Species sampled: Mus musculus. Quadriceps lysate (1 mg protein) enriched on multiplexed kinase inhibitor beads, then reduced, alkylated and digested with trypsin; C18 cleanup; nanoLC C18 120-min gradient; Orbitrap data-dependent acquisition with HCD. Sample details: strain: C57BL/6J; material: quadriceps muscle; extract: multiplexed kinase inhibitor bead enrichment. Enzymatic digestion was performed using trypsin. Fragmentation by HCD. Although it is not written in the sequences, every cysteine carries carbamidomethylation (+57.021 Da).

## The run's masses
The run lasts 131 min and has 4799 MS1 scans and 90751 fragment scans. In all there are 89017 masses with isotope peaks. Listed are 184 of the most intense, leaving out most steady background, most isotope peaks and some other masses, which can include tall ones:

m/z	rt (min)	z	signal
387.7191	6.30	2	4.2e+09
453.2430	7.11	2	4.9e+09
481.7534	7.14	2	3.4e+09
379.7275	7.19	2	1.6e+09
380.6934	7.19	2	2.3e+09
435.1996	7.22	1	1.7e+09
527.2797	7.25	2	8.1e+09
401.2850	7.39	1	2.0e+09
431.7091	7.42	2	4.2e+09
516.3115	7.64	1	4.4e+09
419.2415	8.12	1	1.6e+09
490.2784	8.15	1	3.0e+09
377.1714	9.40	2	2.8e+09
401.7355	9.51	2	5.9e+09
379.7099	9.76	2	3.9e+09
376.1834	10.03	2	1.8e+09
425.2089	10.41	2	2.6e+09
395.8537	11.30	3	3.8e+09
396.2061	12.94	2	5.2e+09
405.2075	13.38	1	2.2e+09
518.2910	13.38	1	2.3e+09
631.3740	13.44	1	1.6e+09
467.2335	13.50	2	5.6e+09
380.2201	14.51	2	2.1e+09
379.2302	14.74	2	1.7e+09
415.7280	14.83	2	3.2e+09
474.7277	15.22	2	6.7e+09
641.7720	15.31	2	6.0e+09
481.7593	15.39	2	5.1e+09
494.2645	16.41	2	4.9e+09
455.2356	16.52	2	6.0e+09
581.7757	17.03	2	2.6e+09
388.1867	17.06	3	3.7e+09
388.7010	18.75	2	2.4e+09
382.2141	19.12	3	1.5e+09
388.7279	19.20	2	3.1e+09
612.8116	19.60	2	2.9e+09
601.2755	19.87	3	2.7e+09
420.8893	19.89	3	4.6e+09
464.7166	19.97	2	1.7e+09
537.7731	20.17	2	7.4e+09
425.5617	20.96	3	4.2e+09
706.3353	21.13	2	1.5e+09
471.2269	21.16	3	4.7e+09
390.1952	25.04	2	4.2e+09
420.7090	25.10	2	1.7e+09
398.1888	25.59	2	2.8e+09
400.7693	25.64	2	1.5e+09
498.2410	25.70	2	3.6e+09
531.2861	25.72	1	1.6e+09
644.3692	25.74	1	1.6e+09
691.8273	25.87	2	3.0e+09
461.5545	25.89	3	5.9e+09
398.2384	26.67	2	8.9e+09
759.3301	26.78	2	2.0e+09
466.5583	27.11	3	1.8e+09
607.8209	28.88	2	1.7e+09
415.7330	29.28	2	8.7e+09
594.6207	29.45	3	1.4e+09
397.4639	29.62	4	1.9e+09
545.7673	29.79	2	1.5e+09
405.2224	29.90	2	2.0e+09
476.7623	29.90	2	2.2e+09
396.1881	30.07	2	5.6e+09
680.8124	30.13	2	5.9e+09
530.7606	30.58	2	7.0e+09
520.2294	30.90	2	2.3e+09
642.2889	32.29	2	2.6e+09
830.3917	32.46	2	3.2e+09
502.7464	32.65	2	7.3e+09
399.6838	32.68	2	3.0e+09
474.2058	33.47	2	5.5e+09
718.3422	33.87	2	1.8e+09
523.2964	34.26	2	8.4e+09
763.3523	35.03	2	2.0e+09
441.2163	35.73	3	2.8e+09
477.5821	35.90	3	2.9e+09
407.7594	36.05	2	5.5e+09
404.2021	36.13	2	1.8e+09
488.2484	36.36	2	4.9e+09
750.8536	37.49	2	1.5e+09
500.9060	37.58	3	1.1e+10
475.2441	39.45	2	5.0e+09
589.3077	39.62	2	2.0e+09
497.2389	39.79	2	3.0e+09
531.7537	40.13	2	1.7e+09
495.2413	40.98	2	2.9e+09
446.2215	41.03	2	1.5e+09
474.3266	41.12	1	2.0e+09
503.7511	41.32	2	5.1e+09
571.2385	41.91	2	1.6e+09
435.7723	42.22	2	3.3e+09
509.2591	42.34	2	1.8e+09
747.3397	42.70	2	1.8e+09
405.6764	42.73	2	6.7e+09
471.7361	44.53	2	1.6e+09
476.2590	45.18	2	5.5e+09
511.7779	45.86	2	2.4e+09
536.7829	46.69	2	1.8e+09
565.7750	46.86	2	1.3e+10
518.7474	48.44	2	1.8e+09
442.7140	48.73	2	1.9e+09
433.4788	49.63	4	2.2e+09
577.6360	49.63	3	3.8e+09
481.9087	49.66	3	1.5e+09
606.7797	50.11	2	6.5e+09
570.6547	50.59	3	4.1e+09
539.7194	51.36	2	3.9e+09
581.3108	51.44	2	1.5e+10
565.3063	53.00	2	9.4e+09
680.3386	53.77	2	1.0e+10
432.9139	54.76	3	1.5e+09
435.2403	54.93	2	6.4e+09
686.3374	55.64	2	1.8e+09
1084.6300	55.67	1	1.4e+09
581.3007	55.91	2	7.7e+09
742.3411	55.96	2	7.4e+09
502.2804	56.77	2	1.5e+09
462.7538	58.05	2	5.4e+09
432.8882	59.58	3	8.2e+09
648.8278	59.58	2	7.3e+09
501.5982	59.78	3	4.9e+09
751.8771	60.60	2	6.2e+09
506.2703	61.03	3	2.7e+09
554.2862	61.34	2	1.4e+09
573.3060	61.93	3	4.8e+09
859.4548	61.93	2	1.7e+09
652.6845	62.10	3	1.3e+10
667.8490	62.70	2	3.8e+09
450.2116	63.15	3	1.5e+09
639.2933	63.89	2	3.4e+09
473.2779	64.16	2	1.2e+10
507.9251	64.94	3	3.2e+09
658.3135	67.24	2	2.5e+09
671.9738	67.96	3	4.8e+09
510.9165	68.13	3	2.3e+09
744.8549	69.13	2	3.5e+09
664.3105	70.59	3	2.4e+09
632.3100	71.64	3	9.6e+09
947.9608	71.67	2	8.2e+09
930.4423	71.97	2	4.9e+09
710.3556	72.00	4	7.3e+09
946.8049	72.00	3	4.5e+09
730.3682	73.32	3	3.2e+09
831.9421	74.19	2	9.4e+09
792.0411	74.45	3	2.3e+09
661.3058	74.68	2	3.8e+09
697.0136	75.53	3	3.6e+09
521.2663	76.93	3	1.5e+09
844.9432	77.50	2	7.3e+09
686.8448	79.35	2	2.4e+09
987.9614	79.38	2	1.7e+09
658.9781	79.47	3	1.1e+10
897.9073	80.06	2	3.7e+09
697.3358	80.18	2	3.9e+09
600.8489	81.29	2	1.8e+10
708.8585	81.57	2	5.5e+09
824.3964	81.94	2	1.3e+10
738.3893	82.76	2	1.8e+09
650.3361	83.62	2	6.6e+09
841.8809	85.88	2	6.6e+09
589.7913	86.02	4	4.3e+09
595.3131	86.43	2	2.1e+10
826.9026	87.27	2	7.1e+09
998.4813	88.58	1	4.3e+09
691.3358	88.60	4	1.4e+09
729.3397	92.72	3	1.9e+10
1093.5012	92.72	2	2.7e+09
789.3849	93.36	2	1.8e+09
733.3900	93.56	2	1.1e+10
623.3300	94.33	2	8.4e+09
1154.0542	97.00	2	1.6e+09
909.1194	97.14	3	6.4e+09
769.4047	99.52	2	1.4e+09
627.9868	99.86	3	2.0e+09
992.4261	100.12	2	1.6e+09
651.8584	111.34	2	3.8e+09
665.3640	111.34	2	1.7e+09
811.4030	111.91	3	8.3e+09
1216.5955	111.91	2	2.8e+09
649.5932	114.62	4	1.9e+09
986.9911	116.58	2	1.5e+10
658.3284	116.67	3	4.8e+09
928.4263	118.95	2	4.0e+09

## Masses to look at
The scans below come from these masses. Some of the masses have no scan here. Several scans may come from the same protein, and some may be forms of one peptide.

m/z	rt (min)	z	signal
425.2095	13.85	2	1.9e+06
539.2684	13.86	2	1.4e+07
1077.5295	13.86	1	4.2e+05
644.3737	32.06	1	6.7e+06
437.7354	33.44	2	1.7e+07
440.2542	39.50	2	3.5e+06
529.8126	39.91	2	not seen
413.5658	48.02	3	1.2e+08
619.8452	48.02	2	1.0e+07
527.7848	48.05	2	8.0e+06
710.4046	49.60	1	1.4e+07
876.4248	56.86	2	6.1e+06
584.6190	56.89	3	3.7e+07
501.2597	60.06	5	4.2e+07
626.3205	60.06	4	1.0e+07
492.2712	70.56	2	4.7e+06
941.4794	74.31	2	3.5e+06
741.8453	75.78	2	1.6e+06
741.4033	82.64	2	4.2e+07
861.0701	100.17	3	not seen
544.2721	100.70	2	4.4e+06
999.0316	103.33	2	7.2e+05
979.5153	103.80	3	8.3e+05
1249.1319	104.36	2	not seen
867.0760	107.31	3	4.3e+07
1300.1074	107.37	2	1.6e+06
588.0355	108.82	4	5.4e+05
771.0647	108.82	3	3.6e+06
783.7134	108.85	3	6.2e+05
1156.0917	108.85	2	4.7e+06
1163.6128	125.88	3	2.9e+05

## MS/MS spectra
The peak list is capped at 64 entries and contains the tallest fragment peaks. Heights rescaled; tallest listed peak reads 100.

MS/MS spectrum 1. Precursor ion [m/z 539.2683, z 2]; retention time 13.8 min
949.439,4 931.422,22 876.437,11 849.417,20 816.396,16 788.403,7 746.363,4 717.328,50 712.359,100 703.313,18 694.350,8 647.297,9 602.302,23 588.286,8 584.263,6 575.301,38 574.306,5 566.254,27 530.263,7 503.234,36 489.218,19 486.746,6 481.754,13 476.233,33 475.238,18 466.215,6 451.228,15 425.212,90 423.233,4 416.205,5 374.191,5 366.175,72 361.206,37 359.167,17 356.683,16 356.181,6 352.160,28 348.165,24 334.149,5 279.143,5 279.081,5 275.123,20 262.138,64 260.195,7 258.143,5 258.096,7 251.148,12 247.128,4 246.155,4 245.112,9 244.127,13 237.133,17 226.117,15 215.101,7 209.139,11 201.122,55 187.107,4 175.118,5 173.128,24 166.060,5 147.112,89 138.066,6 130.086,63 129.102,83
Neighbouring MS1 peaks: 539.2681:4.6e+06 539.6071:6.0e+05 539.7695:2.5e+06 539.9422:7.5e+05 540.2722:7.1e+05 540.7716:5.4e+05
Shortlist:
* DLHHVDVDK (near certain)
Source protein: Titin (Ttn, A2ASS6)
Annotated peaks: 147.112: y1, 262.138: y2, 361.206: y3, 476.233: y4, 575.301: y5, 712.359: y6, 356.683: y6++, 849.417: y7, 425.212: y7++, 481.754: y8++, 366.175: b3, 503.234: b4, 602.302: b5, 717.328: b6, 359.167: b6++, 816.396: b7, 931.422: b8, 466.215: b8++, 129.102: y1-H2O, 130.086: y1-NH3, 244.127: y2-H2O, 245.112: y2-NH3, 694.350: y6-H2O, 416.205: y7-H2O++, 348.165: b3-H2O, 201.122: a2, 475.238: a4, 574.306: a5, 788.403: a7, 530.263: precursor-H2O++, 187.107: int VD-CO, 209.139: int HV-CO, 215.101: int VD, 237.133: int HV, 247.128: int HH-CO, 251.148: int LH, 275.123: int HH, 352.160: int HVD, 374.191: int HHV, 451.228: int HVDV, 489.218: int HHVD

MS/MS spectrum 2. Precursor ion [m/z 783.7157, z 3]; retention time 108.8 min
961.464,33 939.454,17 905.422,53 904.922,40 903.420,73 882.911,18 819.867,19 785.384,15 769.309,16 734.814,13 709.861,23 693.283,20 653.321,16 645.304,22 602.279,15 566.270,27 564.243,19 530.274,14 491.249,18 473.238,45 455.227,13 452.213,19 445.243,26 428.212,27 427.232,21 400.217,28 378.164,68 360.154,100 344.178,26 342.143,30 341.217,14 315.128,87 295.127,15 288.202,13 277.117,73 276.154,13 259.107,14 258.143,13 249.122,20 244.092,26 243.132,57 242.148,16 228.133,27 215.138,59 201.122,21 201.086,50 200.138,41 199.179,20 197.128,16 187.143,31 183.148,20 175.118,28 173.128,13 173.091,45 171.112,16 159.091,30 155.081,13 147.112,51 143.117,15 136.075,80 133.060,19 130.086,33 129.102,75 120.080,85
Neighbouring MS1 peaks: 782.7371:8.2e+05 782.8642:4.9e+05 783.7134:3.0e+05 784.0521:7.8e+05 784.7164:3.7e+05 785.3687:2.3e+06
Shortlist:
* AENIIGLGLPDTTIPIECQEK and a potassium ion in place of a proton (+37.956 Da), position not fixed by the fragments (very likely)
Source protein: Titin (Ttn, A2ASS6)
Annotated peaks: 147.112: y1, 276.154: y2, 564.243: y4, 693.283: y5, 903.420: y7, 452.213: y7++, 734.814: y12++, 819.867: y14++, 904.922: y16++, 961.464: y17++, 201.086: b2, 315.128: b3, 428.212: b4, 129.102: y1-H2O, 130.086: y1-NH3, 258.143: y2-H2O, 173.091: a2, 400.217: a4, 228.133: int GLG, 341.217: int NII, 905.422: y16++ 13C

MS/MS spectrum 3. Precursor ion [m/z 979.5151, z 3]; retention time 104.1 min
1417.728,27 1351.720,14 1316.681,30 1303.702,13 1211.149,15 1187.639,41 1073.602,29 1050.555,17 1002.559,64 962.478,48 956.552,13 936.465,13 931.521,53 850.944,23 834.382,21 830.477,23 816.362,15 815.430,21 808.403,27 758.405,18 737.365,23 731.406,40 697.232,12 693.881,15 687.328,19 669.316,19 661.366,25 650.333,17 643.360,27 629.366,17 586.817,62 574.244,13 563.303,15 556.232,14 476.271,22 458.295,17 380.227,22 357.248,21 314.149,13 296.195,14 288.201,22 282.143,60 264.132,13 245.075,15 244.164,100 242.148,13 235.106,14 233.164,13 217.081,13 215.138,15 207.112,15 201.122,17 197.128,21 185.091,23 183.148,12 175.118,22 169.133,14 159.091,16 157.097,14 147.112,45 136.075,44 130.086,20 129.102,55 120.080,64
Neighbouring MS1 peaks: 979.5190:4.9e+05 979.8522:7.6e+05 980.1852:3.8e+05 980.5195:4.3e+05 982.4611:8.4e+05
Shortlist:
* FSPPSPPGKPVVTDITENAATVSWTLPK (near certain)
Source protein: Titin (Ttn, A2ASS6)
Annotated peaks: 147.112: y1, 244.164: y2, 357.248: y3, 458.295: y4, 731.406: y6, 830.477: y7, 931.521: y8, 1002.559: y9, 1073.602: y10, 1187.639: y11, 1316.681: y12, 1417.728: y13, 1211.149: y23++, 1351.720: y26++, 235.106: b2, 129.102: y1-H2O, 130.086: y1-NH3, 650.333: y12-NH3++, 314.149: b3-H2O, 207.112: a2, 157.097: int SP-CO, 169.133: int PV-CO, 185.091: int SP, 197.128: int PV, 201.122: int VT, 215.138: int IT, 217.081: int TD, 264.132: int SPP-H2O, 282.143: int SPP, 296.195: int PVV, 380.227: int PPGK, 120.080: immonium F, 159.091: immonium W

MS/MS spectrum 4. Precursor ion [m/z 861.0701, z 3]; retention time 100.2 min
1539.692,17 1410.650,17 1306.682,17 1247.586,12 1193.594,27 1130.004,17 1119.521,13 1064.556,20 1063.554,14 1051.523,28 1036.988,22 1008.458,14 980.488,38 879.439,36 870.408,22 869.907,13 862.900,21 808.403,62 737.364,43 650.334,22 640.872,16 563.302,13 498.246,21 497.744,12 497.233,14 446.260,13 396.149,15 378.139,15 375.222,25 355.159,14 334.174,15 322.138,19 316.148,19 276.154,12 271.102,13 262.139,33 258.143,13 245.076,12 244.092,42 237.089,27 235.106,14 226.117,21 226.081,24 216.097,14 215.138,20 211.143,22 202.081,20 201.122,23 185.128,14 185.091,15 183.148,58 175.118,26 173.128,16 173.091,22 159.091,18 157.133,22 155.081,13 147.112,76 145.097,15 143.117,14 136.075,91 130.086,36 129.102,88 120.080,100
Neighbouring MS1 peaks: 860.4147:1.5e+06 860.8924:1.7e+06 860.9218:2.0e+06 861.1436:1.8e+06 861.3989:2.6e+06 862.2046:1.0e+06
Shortlist:
* D(-h2o)GGSPITGYLVEYQEEGDKDWIK (long shot)
* DGGS(-h2o)PITGYLVEYQEEGDKDWIK (long shot)
Source protein: Titin (Ttn, A2ASS6), if the peptide is right
Annotated peaks (first sequence): 147.112: y1, 1119.521: y9, 1247.586: y10, 1410.650: y11, 1539.692: y12, 1036.988: y17++, 396.149: b5, 129.102: y1-H2O, 130.086: y1-NH3, 378.139: b5-H2O, 202.081: int GGS, 322.138: int TGY, 334.174: int GYL, 136.075: immonium Y, 159.091: immonium W

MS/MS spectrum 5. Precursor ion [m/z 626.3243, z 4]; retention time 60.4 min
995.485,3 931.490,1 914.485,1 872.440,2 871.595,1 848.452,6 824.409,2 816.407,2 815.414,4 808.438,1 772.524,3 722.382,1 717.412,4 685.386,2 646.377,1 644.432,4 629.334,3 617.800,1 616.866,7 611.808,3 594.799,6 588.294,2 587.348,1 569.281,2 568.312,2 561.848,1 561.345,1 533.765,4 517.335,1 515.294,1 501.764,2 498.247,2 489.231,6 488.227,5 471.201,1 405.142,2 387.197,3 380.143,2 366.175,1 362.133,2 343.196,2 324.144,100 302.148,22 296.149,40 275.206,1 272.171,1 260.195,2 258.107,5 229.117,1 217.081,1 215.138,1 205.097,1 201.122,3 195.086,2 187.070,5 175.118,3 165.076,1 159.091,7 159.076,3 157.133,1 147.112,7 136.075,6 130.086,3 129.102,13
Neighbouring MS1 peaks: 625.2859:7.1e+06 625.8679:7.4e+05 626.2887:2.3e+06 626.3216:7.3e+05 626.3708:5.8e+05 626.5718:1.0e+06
Shortlist:
* DLHHVDVDKTEVSLVWNKPDR (very likely)
Source protein: Titin (Ttn, A2ASS6)
Annotated peaks: 175.118: y1, 387.197: y3, 515.294: y4, 629.334: y5, 815.414: y6, 914.485: y7, 343.196: y8+++, 722.382: y12++, 229.117: b2, 366.175: b3, 816.407: b7, 201.122: a2, 159.091: immonium W

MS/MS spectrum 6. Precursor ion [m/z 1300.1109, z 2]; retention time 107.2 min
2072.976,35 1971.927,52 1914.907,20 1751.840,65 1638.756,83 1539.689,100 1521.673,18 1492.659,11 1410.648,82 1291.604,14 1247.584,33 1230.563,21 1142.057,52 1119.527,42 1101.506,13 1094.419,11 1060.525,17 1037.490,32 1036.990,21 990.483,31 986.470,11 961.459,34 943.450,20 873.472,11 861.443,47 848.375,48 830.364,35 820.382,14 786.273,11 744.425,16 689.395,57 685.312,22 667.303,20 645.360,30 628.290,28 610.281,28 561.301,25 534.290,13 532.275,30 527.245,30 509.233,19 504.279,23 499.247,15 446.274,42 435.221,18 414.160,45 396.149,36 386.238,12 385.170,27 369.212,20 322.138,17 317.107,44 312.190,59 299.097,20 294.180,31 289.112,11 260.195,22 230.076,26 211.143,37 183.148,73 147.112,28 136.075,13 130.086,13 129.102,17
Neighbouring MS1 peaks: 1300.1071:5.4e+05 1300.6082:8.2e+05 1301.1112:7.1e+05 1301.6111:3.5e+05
Shortlist:
* DGGSPITGYLVEYQEEGDKDWIK (near certain)
Source protein: Titin (Ttn, A2ASS6)
Annotated peaks: 147.112: y1, 260.195: y2, 446.274: y3, 561.301: y4, 689.395: y5, 861.443: y7, 990.483: y8, 1119.527: y9, 1247.584: y10, 1410.648: y11, 1539.689: y12, 1638.756: y13, 1751.840: y14, 1914.907: y15, 1971.927: y16, 986.470: y16++, 2072.976: y17, 1036.990: y17++, 1142.057: y19++, 230.076: b3, 317.107: b4, 414.160: b5, 527.245: b6, 628.290: b7, 685.312: b8, 848.375: b9, 961.459: b10, 1060.525: b11, 129.102: y1-H2O, 130.086: y1-NH3, 1101.506: y9-H2O, 1230.563: y10-NH3, 1521.673: y12-H2O, 299.097: b4-H2O, 396.149: b5-H2O, 509.233: b6-H2O, 610.281: b7-H2O, 667.303: b8-H2O, 830.364: b9-H2O, 943.450: b10-H2O, 289.112: a4, 499.247: a6, 820.382: a9, 1291.604: precursor-NH3++, 183.148: int PI-CO, 211.143: int PI, 294.180: int PIT-H2O, 312.190: int PIT, 322.138: int TGY, 369.212: int PITG, 435.221: int ITGY, 532.275: int PITGY, 645.360: int PITGYL, 136.075: immonium Y, 1037.490: y17++ 13C

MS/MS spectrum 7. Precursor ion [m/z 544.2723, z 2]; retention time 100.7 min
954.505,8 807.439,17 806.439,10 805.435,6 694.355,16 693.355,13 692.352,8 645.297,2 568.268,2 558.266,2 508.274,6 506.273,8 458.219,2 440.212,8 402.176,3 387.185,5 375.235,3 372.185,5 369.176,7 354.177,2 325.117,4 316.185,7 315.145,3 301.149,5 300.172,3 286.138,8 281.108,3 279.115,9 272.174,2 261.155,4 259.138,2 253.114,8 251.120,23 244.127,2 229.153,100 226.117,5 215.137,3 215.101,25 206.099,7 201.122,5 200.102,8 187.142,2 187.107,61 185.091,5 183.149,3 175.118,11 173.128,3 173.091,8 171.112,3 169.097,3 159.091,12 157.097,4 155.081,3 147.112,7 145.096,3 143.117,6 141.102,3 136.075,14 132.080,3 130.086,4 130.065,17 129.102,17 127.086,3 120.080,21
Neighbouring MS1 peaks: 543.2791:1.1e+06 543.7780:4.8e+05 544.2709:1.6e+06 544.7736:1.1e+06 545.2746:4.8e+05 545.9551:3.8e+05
Shortlist:
* DVATAQWSPL (near certain)
Source protein: Titin (Ttn, A2ASS6)
Annotated peaks: 229.153: y2, 316.185: y3, 215.101: b2, 286.138: b3, 387.185: b4, 458.219: b5, 954.505: y9-H2O, 369.176: b4-H2O, 440.212: b5-H2O, 568.268: b6-H2O, 187.107: a2, 143.117: int VA-CO, 145.096: int AT-CO, 155.081: int AT-H2O, 157.097: int SP-CO, 171.112: int VA, 173.091: int AT, 185.091: int SP, 200.102: int AQ, 226.117: int ATA-H2O, 244.127: int ATA, 301.149: int TAQ, 315.145: int QW, 372.185: int ATAQ, 402.176: int QWS, 159.091: immonium W

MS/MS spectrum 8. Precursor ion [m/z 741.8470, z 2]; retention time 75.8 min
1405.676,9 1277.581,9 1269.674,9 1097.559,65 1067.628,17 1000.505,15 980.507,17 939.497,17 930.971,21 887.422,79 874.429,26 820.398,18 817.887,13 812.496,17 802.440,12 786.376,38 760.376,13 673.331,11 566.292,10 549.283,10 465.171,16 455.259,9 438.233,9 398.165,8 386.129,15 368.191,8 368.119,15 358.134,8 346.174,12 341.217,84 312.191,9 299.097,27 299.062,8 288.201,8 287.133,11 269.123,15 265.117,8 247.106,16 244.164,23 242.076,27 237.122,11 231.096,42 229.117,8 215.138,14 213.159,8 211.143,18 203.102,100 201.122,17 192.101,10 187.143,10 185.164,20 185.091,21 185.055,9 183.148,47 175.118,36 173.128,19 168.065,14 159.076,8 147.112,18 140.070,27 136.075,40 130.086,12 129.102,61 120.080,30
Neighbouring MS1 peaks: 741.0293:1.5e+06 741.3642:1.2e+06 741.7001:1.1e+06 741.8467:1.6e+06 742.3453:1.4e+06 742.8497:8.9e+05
Shortlist:
* SD(-h2o)GGSPITGYYVER (toss-up)
* S(-h2o)DGGSPITGYYVER (long shot)
Source protein: Titin (Ttn, A2ASS6)
Annotated peaks (first sequence): 175.118: y1, 566.292: y4, 786.376: y6, 887.422: y7, 1000.505: y8, 1097.559: y9, 549.283: y9++, 185.055: b2, 242.076: b3, 299.097: b4, 386.129: b5, 287.133: y2-NH3, 368.119: b5-H2O, 465.171: b6-H2O, 358.134: a5, 312.191: int PIT, 136.075: immonium Y

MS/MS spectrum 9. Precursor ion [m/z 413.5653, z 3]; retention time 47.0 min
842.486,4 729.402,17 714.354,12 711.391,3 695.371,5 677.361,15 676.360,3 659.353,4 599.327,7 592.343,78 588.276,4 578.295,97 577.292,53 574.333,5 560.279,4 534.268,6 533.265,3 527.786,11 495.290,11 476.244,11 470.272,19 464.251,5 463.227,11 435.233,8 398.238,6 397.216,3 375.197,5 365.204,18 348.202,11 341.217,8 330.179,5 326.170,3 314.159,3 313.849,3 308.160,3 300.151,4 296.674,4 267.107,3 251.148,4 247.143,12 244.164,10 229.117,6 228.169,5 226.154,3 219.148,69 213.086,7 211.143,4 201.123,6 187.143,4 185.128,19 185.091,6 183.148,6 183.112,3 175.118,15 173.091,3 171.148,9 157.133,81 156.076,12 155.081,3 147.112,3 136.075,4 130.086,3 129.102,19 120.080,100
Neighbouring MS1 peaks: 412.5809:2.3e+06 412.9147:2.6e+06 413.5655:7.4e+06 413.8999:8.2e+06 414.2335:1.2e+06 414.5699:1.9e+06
Shortlist:
* ALDPLHPPGPPK (near certain)
Source protein: Titin (Ttn, A2ASS6)
Annotated peaks: 147.112: y1, 244.164: y2, 341.217: y3, 398.238: y4, 495.290: y5, 592.343: y6, 296.674: y6++, 729.402: y7, 365.204: y7++, 842.486: y8, 470.272: y9++, 313.849: y9+++, 527.786: y10++, 185.128: b2, 300.151: b3, 129.102: y1-H2O, 130.086: y1-NH3, 226.154: y2-H2O, 157.133: a2, 326.170: int LDP, 348.202: int PLH, 463.227: int DPLH, 599.327: int PLHPPG

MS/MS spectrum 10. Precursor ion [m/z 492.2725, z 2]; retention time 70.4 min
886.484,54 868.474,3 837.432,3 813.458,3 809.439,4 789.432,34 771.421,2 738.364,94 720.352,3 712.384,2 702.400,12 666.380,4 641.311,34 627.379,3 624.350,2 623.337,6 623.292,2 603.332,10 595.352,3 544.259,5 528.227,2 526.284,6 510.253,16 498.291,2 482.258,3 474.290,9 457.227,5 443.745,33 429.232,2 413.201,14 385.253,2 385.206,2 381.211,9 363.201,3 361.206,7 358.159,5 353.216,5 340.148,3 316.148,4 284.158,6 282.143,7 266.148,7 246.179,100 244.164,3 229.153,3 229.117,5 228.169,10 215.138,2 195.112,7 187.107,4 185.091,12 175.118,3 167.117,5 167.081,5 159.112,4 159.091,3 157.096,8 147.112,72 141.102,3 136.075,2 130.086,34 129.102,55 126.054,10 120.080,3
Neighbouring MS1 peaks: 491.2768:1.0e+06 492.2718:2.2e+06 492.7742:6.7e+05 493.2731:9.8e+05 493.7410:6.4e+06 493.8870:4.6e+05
Shortlist:
* PPSVELDVK (near certain)
Source protein: Titin (Ttn, A2ASS6)
Annotated peaks: 147.112: y1, 246.179: y2, 361.206: y3, 474.290: y4, 603.332: y5, 702.400: y6, 789.432: y7, 886.484: y8, 443.745: y8++, 195.112: b2, 282.143: b3, 381.211: b4, 510.253: b5, 623.337: b6, 738.364: b7, 837.432: b8, 129.102: y1-H2O, 130.086: y1-NH3, 228.169: y2-H2O, 229.153: y2-NH3, 771.421: y7-H2O, 868.474: y8-H2O, 363.201: b4-H2O, 720.352: b7-H2O, 167.117: a2, 353.216: a4, 482.258: a5, 809.439: a8, 157.096: int PS-CO, 159.112: int SV-CO, 167.081: int PS-H2O, 185.091: int PS, 187.107: int SV, 229.117: int VE, 266.148: int PSV-H2O, 284.158: int PSV, 316.148: int SVE, 340.148: int ELD-H2O, 358.159: int ELD, 413.201: int PSVE, 429.232: int SVEL, 457.227: int VELD, 526.284: int PSVEL, 641.311: int PSVELD

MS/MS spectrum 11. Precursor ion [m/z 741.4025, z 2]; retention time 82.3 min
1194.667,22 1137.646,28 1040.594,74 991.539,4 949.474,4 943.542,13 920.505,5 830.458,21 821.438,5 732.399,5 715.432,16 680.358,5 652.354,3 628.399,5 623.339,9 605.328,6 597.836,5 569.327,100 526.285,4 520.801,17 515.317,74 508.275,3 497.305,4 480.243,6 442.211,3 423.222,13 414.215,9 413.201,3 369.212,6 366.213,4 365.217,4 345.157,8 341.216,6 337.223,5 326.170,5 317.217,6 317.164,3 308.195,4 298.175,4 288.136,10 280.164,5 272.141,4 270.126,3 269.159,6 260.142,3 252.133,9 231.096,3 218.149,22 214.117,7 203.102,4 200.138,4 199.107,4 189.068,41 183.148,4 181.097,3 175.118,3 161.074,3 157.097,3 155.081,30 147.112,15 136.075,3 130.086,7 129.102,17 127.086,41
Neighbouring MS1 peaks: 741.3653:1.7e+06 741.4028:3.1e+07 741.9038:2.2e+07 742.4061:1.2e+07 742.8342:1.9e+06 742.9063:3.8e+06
Shortlist:
* MGVGPPLDSIPTVAK (near certain)
Source protein: Titin (Ttn, A2ASS6)
Annotated peaks: 147.112: y1, 218.149: y2, 317.217: y3, 515.317: y5, 628.399: y6, 715.432: y7, 830.458: y8, 943.542: y9, 1040.594: y10, 520.801: y10++, 1137.646: y11, 569.327: y11++, 1194.667: y12, 597.836: y12++, 189.068: b2, 288.136: b3, 345.157: b4, 442.211: b5, 129.102: y1-H2O, 130.086: y1-NH3, 200.138: y2-H2O, 497.305: y5-H2O, 270.126: b3-H2O, 949.474: b10-H2O, 161.074: a2, 260.142: a3, 317.164: a4, 414.215: a5, 732.399: precursor-H2O++, 127.086: int GP-CO, 155.081: int GP, 157.097: int GV, 181.097: int PT-H2O, 199.107: int PT, 214.117: int GVG, 252.133: int GPP, 280.164: int SIP-H2O, 298.175: int SIP, 308.195: int PPL, 326.170: int PLD, 365.217: int GPPL, 369.212: int PTVA, 413.201: int PLDS, 423.222: int PPLD, 526.285: int PLDSI, 623.339: int PPLDSI

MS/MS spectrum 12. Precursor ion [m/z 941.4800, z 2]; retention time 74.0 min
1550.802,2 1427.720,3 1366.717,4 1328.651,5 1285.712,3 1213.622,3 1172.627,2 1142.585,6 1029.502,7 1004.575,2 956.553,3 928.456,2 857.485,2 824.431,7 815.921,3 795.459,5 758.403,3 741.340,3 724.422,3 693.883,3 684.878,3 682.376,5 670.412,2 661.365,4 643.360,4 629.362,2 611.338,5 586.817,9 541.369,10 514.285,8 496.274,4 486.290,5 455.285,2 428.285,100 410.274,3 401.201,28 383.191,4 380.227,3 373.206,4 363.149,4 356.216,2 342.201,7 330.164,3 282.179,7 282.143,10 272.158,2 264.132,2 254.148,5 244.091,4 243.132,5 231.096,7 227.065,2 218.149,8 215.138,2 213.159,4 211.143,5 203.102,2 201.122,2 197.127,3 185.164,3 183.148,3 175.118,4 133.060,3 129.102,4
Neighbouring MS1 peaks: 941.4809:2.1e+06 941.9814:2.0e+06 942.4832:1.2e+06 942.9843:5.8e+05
Compared with scan 3, this peptide measures about 1054.58 Da lighter. Moved by the same mass, divided by the ion's charge: that scan's y11 to 133.060 (y1 here), y13 to 363.149 (y3 here), y26++ to 824.431 (y16++ here).
Shortlist:
* FSPPSPPGKPVVTDITEN (very likely)
Source protein: Titin (Ttn, A2ASS6)
Annotated peaks: 133.060: y1, 363.149: y3, 1366.717: y13, 1550.802: y15, 824.431: y16++, 244.091: y2-H2O, 815.921: y16-NH3++

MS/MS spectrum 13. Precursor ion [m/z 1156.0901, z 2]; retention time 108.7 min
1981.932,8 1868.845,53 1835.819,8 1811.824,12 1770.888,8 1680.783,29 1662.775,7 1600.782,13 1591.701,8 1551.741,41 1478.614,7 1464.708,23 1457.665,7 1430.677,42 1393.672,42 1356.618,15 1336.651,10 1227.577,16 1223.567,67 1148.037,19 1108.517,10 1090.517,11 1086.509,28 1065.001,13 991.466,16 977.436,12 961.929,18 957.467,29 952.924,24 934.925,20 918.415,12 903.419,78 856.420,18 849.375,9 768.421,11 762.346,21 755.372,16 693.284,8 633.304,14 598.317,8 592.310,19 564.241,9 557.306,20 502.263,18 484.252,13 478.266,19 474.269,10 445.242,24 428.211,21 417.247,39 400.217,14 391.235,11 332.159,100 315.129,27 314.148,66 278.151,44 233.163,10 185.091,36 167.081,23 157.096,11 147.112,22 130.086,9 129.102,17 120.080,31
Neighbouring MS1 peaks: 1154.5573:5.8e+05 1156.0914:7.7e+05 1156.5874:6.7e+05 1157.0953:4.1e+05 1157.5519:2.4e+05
Compared with scan 2, this peptide measures about 37.96 Da lighter. Recurring here: scan 2's b3, b4, y1, y4, y5 and y7.
Shortlist:
* AENIIGLGLPDTTIPIECQEK (near certain)
Source protein: Titin (Ttn, A2ASS6)
Annotated peaks: 147.112: y1, 564.241: y4, 693.284: y5, 903.419: y7, 1430.677: y12, 1600.782: y14, 1770.888: y16, 315.129: b3, 428.211: b4, 598.317: b6, 768.421: b8, 129.102: y1-H2O, 130.086: y1-NH3, 400.217: a4

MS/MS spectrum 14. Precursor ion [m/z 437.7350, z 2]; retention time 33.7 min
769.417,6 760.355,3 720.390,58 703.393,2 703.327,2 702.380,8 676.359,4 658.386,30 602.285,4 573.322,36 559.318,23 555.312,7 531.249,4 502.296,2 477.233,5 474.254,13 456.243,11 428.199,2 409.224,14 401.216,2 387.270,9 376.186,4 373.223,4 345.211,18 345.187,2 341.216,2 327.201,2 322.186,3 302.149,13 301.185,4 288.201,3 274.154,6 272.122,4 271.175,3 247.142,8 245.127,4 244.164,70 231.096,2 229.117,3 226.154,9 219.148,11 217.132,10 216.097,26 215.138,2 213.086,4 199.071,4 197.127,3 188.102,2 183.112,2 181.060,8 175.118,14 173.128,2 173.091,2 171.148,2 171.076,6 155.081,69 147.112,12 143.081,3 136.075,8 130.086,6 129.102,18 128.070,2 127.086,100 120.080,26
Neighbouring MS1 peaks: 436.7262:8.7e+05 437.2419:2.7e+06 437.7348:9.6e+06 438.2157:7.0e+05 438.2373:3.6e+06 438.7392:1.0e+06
Shortlist:
* GPFVETPK (near certain)
Source protein: Titin (Ttn, A2ASS6)
Annotated peaks: 147.112: y1, 244.164: y2, 345.211: y3, 474.254: y4, 573.322: y5, 720.390: y6, 409.224: y7++, 155.081: b2, 302.149: b3, 401.216: b4, 129.102: y1-H2O, 130.086: y1-NH3, 226.154: y2-H2O, 327.201: y3-H2O, 456.243: y4-H2O, 229.117: y4-NH3++, 555.312: y5-H2O, 702.380: y6-H2O, 127.086: a2, 274.154: a3, 373.223: a4, 213.086: int ET-H2O, 217.132: int PF-CO, 219.148: int FV-CO, 231.096: int ET, 245.127: int PF, 247.142: int FV, 376.186: int FVE, 477.233: int FVET, 120.080: immonium F

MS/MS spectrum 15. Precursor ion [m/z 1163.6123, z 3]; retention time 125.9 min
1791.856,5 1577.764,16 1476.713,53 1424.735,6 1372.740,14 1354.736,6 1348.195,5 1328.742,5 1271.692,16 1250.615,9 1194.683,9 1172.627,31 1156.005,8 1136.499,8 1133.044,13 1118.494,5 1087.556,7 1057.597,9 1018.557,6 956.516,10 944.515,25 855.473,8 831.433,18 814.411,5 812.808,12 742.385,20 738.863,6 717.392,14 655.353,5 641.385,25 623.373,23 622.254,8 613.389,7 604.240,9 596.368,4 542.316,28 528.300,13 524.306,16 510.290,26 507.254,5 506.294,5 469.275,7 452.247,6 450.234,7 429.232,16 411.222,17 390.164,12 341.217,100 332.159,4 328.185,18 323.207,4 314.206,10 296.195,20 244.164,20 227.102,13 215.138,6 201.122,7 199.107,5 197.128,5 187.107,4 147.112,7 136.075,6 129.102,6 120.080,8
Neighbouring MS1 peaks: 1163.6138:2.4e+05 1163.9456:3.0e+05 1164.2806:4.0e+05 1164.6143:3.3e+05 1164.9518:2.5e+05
Shortlist:
* LTVLDVPGPPTGPINILDVTPEYMTISWQPPK (near certain)
Source protein: Titin (Ttn, A2ASS6)
Annotated peaks: 147.112: y1, 244.164: y2, 341.217: y3, 469.275: y4, 655.353: y5, 742.385: y6, 855.473: y7, 956.516: y8, 1087.556: y9, 1250.615: y10, 1476.713: y12, 738.863: y12++, 1577.764: y13, 1791.856: y15, 1424.735: y26++, 215.138: b2, 314.206: b3, 542.316: b5, 641.385: b6, 129.102: y1-H2O, 323.207: y3-H2O, 452.247: y4-NH3, 197.128: b2-H2O, 296.195: b3-H2O, 524.306: b5-H2O, 623.373: b6-H2O, 613.389: a6, 199.107: int PT, 201.122: int TV, 227.102: int PE, 328.185: int VLD, 390.164: int PEY, 429.232: int TVLD, 450.234: int PGPPT, 507.254: int PGPPTG, 622.254: int PEYMT, 136.075: immonium Y

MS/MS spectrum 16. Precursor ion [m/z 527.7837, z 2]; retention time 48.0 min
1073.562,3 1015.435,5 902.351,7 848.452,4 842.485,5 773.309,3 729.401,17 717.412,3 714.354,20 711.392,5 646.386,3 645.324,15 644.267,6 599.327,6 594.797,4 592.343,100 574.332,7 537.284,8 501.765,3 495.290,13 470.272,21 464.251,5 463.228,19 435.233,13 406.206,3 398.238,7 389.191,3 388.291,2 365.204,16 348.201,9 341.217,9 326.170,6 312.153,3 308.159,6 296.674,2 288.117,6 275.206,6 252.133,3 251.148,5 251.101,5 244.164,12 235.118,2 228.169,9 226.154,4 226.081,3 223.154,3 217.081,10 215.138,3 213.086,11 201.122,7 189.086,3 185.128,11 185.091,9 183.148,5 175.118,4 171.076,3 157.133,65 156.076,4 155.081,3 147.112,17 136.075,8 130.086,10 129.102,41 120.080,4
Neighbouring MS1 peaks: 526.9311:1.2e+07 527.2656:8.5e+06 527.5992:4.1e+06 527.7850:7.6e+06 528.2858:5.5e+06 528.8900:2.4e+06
Relative to scan 9, the neutral mass is about 184.12 Da lighter. The two peak together, so the shorter may have broken off the longer in the ion source. The peaks in common include scan 9's y4, y5, y6, y6++, y7, y7++, y8 and y9++.
Shortlist:
* DPLHPPGPPK (near certain)
Source protein: Titin (Ttn, A2ASS6)
Annotated peaks: 147.112: y1, 244.164: y2, 341.217: y3, 398.238: y4, 495.290: y5, 592.343: y6, 296.674: y6++, 729.401: y7, 365.204: y7++, 842.485: y8, 470.272: y9++, 213.086: b2, 326.170: b3, 463.228: b4, 714.354: b7, 406.206: b8++, 129.102: y1-H2O, 130.086: y1-NH3, 226.154: y2-H2O, 308.159: b3-H2O, 185.091: a2, 435.233: a4, 155.081: int PG, 223.154: int LH-CO, 235.118: int HP, 251.148: int LH, 252.133: int PPG, 348.201: int PLH, 389.191: int HPPG, 599.327: int PLHPPG

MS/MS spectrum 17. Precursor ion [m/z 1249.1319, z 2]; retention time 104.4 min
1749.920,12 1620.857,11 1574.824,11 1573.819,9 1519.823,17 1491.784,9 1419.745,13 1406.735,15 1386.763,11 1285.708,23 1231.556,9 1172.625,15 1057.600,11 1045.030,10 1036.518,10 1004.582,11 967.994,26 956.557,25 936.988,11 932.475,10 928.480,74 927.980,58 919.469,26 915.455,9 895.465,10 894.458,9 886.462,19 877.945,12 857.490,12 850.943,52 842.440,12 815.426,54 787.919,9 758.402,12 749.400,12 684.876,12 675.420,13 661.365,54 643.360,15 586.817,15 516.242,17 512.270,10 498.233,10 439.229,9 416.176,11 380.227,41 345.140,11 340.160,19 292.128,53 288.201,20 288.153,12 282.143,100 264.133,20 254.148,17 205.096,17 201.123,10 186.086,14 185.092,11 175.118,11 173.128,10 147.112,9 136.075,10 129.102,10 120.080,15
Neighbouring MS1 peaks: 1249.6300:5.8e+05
Shortlist:
* FSPPSPPGKPVVTDITENAATVSW (very likely)
Source protein: Titin (Ttn, A2ASS6)
Annotated peaks: 205.096: y1, 292.128: y2, 894.458: y17++, 516.242: b5, 895.465: b9, 1406.735: b14, 1519.823: b15, 1620.857: b16, 932.475: b18++, 967.994: b19++, 498.233: b5-H2O, 1045.030: b21-H2O++, 264.133: int SPP-H2O, 282.143: int SPP, 288.153: int TVS, 345.140: int TEN, 380.227: int PPGK, 416.176: int TENA, 512.270: int PVVTD, 120.080: immonium F

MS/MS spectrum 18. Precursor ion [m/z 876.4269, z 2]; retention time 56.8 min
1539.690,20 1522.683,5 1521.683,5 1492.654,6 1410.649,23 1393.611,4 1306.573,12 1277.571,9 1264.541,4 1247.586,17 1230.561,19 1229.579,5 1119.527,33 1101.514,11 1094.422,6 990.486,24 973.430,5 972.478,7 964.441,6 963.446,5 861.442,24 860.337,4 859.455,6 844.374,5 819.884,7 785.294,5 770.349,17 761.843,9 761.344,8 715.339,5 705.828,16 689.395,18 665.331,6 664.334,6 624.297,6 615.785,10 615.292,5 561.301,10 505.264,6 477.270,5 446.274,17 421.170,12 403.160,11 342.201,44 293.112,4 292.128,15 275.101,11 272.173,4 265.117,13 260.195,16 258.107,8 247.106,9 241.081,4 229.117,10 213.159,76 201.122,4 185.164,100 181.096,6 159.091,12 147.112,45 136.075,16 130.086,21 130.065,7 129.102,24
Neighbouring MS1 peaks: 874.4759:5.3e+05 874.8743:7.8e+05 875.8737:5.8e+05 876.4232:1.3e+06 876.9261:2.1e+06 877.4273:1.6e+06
Relative to scan 6, this peptide measures about 847.37 Da lighter. The peaks in common include scan 6's y4, y5, y7, y8, y9, y10, y11 and y12. Moved by the same mass: scan 6's b11 to 213.159 (b2 here).
Shortlist:
* LVEYQEEGDKDWIK (near certain)
Source protein: Titin (Ttn, A2ASS6)
Annotated peaks: 147.112: y1, 260.195: y2, 446.274: y3, 561.301: y4, 689.395: y5, 861.442: y7, 990.486: y8, 1119.527: y9, 1247.586: y10, 624.297: y10++, 1410.649: y11, 705.828: y11++, 1539.690: y12, 770.349: y12++, 819.884: y13++, 213.159: b2, 342.201: b3, 505.264: b4, 1306.573: b11, 1492.654: b12, 129.102: y1-H2O, 130.086: y1-NH3, 972.478: y8-H2O, 1101.514: y9-H2O, 1229.579: y10-H2O, 1230.561: y10-NH3, 615.292: y10-H2O++, 615.785: y10-NH3++, 1393.611: y11-NH3, 1521.683: y12-H2O, 761.344: y12-H2O++, 761.843: y12-NH3++, 185.164: a2, 477.270: a4, 201.122: int VE-CO, 229.117: int VE, 258.107: int QE, 265.117: int EY-CO, 275.101: int EY-H2O, 292.128: int YQ, 293.112: int EY, 403.160: int EYQ-H2O, 421.170: int EYQ, 136.075: immonium Y, 159.091: immonium W, 1522.683: y12-H2O 13C

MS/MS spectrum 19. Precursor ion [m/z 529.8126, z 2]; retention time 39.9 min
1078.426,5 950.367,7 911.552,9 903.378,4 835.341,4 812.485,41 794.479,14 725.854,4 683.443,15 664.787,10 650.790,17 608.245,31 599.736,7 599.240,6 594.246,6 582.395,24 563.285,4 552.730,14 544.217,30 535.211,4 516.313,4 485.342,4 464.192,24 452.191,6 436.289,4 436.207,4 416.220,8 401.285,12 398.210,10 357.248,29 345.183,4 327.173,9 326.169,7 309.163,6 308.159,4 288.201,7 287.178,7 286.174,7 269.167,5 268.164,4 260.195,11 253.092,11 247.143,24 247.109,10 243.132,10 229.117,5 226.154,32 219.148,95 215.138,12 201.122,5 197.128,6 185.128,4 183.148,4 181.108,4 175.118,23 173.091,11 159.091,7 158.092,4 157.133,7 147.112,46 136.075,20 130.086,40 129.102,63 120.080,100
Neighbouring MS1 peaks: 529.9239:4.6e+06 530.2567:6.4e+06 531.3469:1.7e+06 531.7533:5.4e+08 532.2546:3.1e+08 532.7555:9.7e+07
Shortlist:
* FVETPKPIK (near certain)
Source protein: Titin (Ttn, A2ASS6)
Annotated peaks: 147.112: y1, 260.195: y2, 357.248: y3, 485.342: y4, 582.395: y5, 683.443: y6, 812.485: y7, 911.552: y8, 247.143: b2, 129.102: y1-H2O, 130.086: y1-NH3, 794.479: y7-H2O, 219.148: a2, 201.122: int VE-CO, 226.154: int PK, 229.117: int VE, 436.289: int PKPI, 120.080: immonium F

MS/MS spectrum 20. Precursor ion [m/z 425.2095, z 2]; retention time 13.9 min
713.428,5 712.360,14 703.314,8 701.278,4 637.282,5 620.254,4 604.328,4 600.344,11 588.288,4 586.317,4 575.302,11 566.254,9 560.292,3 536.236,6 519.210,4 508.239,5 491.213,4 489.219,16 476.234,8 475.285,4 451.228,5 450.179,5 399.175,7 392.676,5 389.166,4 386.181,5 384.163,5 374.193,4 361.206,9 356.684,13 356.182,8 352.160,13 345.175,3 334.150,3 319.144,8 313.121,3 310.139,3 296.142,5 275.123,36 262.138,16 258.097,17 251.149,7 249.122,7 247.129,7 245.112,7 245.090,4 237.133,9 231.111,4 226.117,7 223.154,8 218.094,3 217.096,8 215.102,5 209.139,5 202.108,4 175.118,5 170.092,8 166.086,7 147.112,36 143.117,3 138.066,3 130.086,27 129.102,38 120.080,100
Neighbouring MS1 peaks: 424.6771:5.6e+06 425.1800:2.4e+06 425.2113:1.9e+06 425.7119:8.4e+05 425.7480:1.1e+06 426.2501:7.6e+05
Against scan 1, this peptide measures about 228.12 Da lighter. Recurring here: that scan's y1, y2, y3, y4, y5, y6 and y6++. Shifted by that mass, divided by the ion's charge: that scan's b4 to 275.123 (b2 here), b5 to 374.193 (b3 here), b6 to 489.219 (b4 here), b6++ to 245.112 (b4++ here), b7 to 588.288 (b5 here).
Shortlist:
* HHVDVDK (very likely)
Source protein: Titin (Ttn, A2ASS6)
Annotated peaks: 147.112: y1, 262.138: y2, 361.206: y3, 476.234: y4, 575.302: y5, 712.360: y6, 356.684: y6++, 275.123: b2, 374.193: b3, 489.219: b4, 245.112: b4++, 588.288: b5, 703.314: b6, 352.160: b6++, 129.102: y1-H2O, 130.086: y1-NH3, 356.182: b3-H2O, 247.129: a2, 560.292: a5, 451.228: int HVDV

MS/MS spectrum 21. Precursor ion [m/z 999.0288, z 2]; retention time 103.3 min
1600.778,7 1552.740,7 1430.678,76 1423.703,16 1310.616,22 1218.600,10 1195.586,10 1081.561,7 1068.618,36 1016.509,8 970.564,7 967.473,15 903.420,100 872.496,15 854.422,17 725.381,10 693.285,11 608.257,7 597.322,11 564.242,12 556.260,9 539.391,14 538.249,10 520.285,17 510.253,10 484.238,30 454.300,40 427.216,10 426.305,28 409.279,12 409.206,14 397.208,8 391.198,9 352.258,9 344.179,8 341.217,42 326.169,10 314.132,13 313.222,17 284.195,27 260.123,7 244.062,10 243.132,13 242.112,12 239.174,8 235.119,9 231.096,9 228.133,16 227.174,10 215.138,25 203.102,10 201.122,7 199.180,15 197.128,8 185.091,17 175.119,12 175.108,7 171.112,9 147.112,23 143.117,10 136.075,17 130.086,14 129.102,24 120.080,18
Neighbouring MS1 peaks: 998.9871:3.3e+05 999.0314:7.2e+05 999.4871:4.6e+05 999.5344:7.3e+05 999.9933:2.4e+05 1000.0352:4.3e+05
Against scan 13, the neutral mass is about 314.12 Da lighter. Shared peaks include that scan's y1, y4, y5, y7, y12 and y14. Moved by the same mass: scan 13's b6 to 284.195 (b3 here), b8 to 454.300 (b5 here).
Shortlist:
* IIGLGLPDTTIPIECQEK (near certain)
Source protein: Titin (Ttn, A2ASS6)
Annotated peaks: 147.112: y1, 564.242: y4, 693.285: y5, 903.420: y7, 1016.509: y8, 1218.600: y10, 1430.678: y12, 1600.778: y14, 227.174: b2, 284.195: b3, 454.300: b5, 129.102: y1-H2O, 130.086: y1-NH3, 199.180: a2, 426.305: a5, 228.133: int GLG, 314.132: int PDT, 326.169: int LPD, 341.217: int IGLG, 427.216: int LPDT

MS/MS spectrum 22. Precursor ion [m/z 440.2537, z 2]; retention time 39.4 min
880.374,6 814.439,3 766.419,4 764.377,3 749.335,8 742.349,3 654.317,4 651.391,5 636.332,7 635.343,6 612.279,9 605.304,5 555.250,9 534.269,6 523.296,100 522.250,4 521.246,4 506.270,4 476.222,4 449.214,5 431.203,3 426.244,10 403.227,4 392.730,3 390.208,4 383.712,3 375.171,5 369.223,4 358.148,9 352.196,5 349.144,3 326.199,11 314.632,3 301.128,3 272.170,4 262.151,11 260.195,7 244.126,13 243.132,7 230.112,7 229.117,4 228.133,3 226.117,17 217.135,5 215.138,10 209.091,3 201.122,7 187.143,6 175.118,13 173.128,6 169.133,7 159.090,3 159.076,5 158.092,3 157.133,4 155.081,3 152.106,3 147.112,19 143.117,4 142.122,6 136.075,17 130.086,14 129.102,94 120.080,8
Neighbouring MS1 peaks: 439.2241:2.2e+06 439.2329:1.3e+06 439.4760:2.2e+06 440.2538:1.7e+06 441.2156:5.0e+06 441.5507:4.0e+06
Shortlist:
* LDKPGPPR (near certain)
Source protein: Titin (Ttn, A2ASS6)
Annotated peaks: 175.118: y1, 272.170: y2, 369.223: y3, 426.244: y4, 523.296: y5, 262.151: y5++, 651.391: y6, 326.199: y6++, 766.419: y7, 383.712: y7++, 229.117: b2, 158.092: y1-NH3, 352.196: y3-NH3, 506.270: y5-NH3, 201.122: a2

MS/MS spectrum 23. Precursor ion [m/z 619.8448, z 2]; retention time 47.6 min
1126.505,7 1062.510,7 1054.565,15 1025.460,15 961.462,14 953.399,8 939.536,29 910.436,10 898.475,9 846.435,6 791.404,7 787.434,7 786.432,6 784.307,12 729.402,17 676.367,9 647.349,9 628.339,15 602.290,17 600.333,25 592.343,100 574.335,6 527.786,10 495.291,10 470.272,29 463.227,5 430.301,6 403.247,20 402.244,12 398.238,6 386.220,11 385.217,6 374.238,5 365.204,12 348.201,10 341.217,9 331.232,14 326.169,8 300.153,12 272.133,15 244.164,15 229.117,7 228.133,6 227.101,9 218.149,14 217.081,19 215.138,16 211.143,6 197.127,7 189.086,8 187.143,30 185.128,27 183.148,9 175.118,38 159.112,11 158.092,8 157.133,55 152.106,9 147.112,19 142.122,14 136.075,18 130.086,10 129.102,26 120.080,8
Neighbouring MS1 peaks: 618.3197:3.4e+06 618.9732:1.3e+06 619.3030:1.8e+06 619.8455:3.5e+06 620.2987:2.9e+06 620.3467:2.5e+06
The same neutral mass as scan 9, at another charge. The peaks in common include that scan's y3, y4, y5, y6, y7, y7++, y9++ and y10++.
Shortlist:
* ALDPLHPPGPPK (near certain)
Source protein: Titin (Ttn, A2ASS6)
Annotated peaks: 147.112: y1, 244.164: y2, 341.217: y3, 398.238: y4, 495.291: y5, 592.343: y6, 729.402: y7, 365.204: y7++, 939.536: y9, 470.272: y9++, 1054.565: y10, 527.786: y10++, 185.128: b2, 300.153: b3, 647.349: b6, 898.475: b9, 129.102: y1-H2O, 130.086: y1-NH3, 157.133: a2, 183.148: int PL-CO, 211.143: int PL, 229.117: int LD, 326.169: int LDP, 348.201: int PLH, 463.227: int DPLH
Looks chimeric with: LTDSM(ox)DMVLAK [z=2] - 215.138: b2, 218.149: y2, 331.232: y3, 430.301: y4, 676.367: y6, 910.436: y8, 1025.460: y9, 1126.505: y10

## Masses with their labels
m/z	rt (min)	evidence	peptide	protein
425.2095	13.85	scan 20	HHVDVDK	Ttn
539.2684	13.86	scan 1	DLHHVDVDK	Ttn
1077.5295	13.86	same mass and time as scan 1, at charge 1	DLHHVDVDK	Ttn
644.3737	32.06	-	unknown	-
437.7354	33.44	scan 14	GPFVETPK	Ttn
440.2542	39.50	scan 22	LDKPGPPR	Ttn
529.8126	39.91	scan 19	FVETPKPIK	Ttn
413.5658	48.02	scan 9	ALDPLHPPGPPK	Ttn
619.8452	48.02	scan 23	ALDPLHPPGPPK	Ttn
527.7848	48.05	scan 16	DPLHPPGPPK	Ttn
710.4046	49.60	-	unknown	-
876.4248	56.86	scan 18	LVEYQEEGDKDWIK	Ttn
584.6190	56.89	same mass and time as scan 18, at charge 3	LVEYQEEGDKDWIK	Ttn
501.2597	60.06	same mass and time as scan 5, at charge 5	DLHHVDVDKTEVSLVWNKPDR	Ttn
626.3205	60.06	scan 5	DLHHVDVDKTEVSLVWNKPDR	Ttn
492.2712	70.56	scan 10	PPSVELDVK	Ttn
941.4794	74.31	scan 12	FSPPSPPGKPVVTDITEN	Ttn
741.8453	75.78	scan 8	SD(-h2o)GGSPITGYYVER (site uncertain)	Ttn
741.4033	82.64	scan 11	MGVGPPLDSIPTVAK	Ttn
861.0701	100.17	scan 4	D(-h2o)GGSPITGYLVEYQEEGDKDWIK (only a guess)	Ttn, if the peptide is right
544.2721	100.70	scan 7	DVATAQWSPL	Ttn
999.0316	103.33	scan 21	IIGLGLPDTTIPIECQEK	Ttn
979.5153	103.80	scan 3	FSPPSPPGKPVVTDITENAATVSWTLPK	Ttn
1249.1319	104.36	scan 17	FSPPSPPGKPVVTDITENAATVSW	Ttn
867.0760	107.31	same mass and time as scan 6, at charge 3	DGGSPITGYLVEYQEEGDKDWIK	Ttn
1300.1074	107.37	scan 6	DGGSPITGYLVEYQEEGDKDWIK	Ttn
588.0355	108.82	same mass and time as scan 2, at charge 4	AENIIGLGLPDTTIPIECQEK with a potassium ion in place of a proton (+37.956 Da); the site is not settled	Ttn
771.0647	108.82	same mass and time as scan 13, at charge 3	AENIIGLGLPDTTIPIECQEK	Ttn
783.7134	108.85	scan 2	AENIIGLGLPDTTIPIECQEK + a potassium ion in place of a proton (+37.956 Da) (site open)	Ttn
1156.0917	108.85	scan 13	AENIIGLGLPDTTIPIECQEK	Ttn
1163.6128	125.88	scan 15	LTVLDVPGPPTGPINILDVTPEYMTISWQPPK	Ttn

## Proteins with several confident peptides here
- Scans 1, 2, 3, 5, 6, 7, 8, 9, 10, 11, 12, 13, 14, 15, 16, 17, 18, 19, 20, 21, 22 and 23: 20 peptides of Titin (Ttn, A2ASS6). These scans cover residues 19096-19103, 19139-19148, 19181-19247, 19273-19293, 19296-19304, 19387-19418, 19473-19487 and 19490-19531 of its 35213 residues. Scan 4 may belong here too.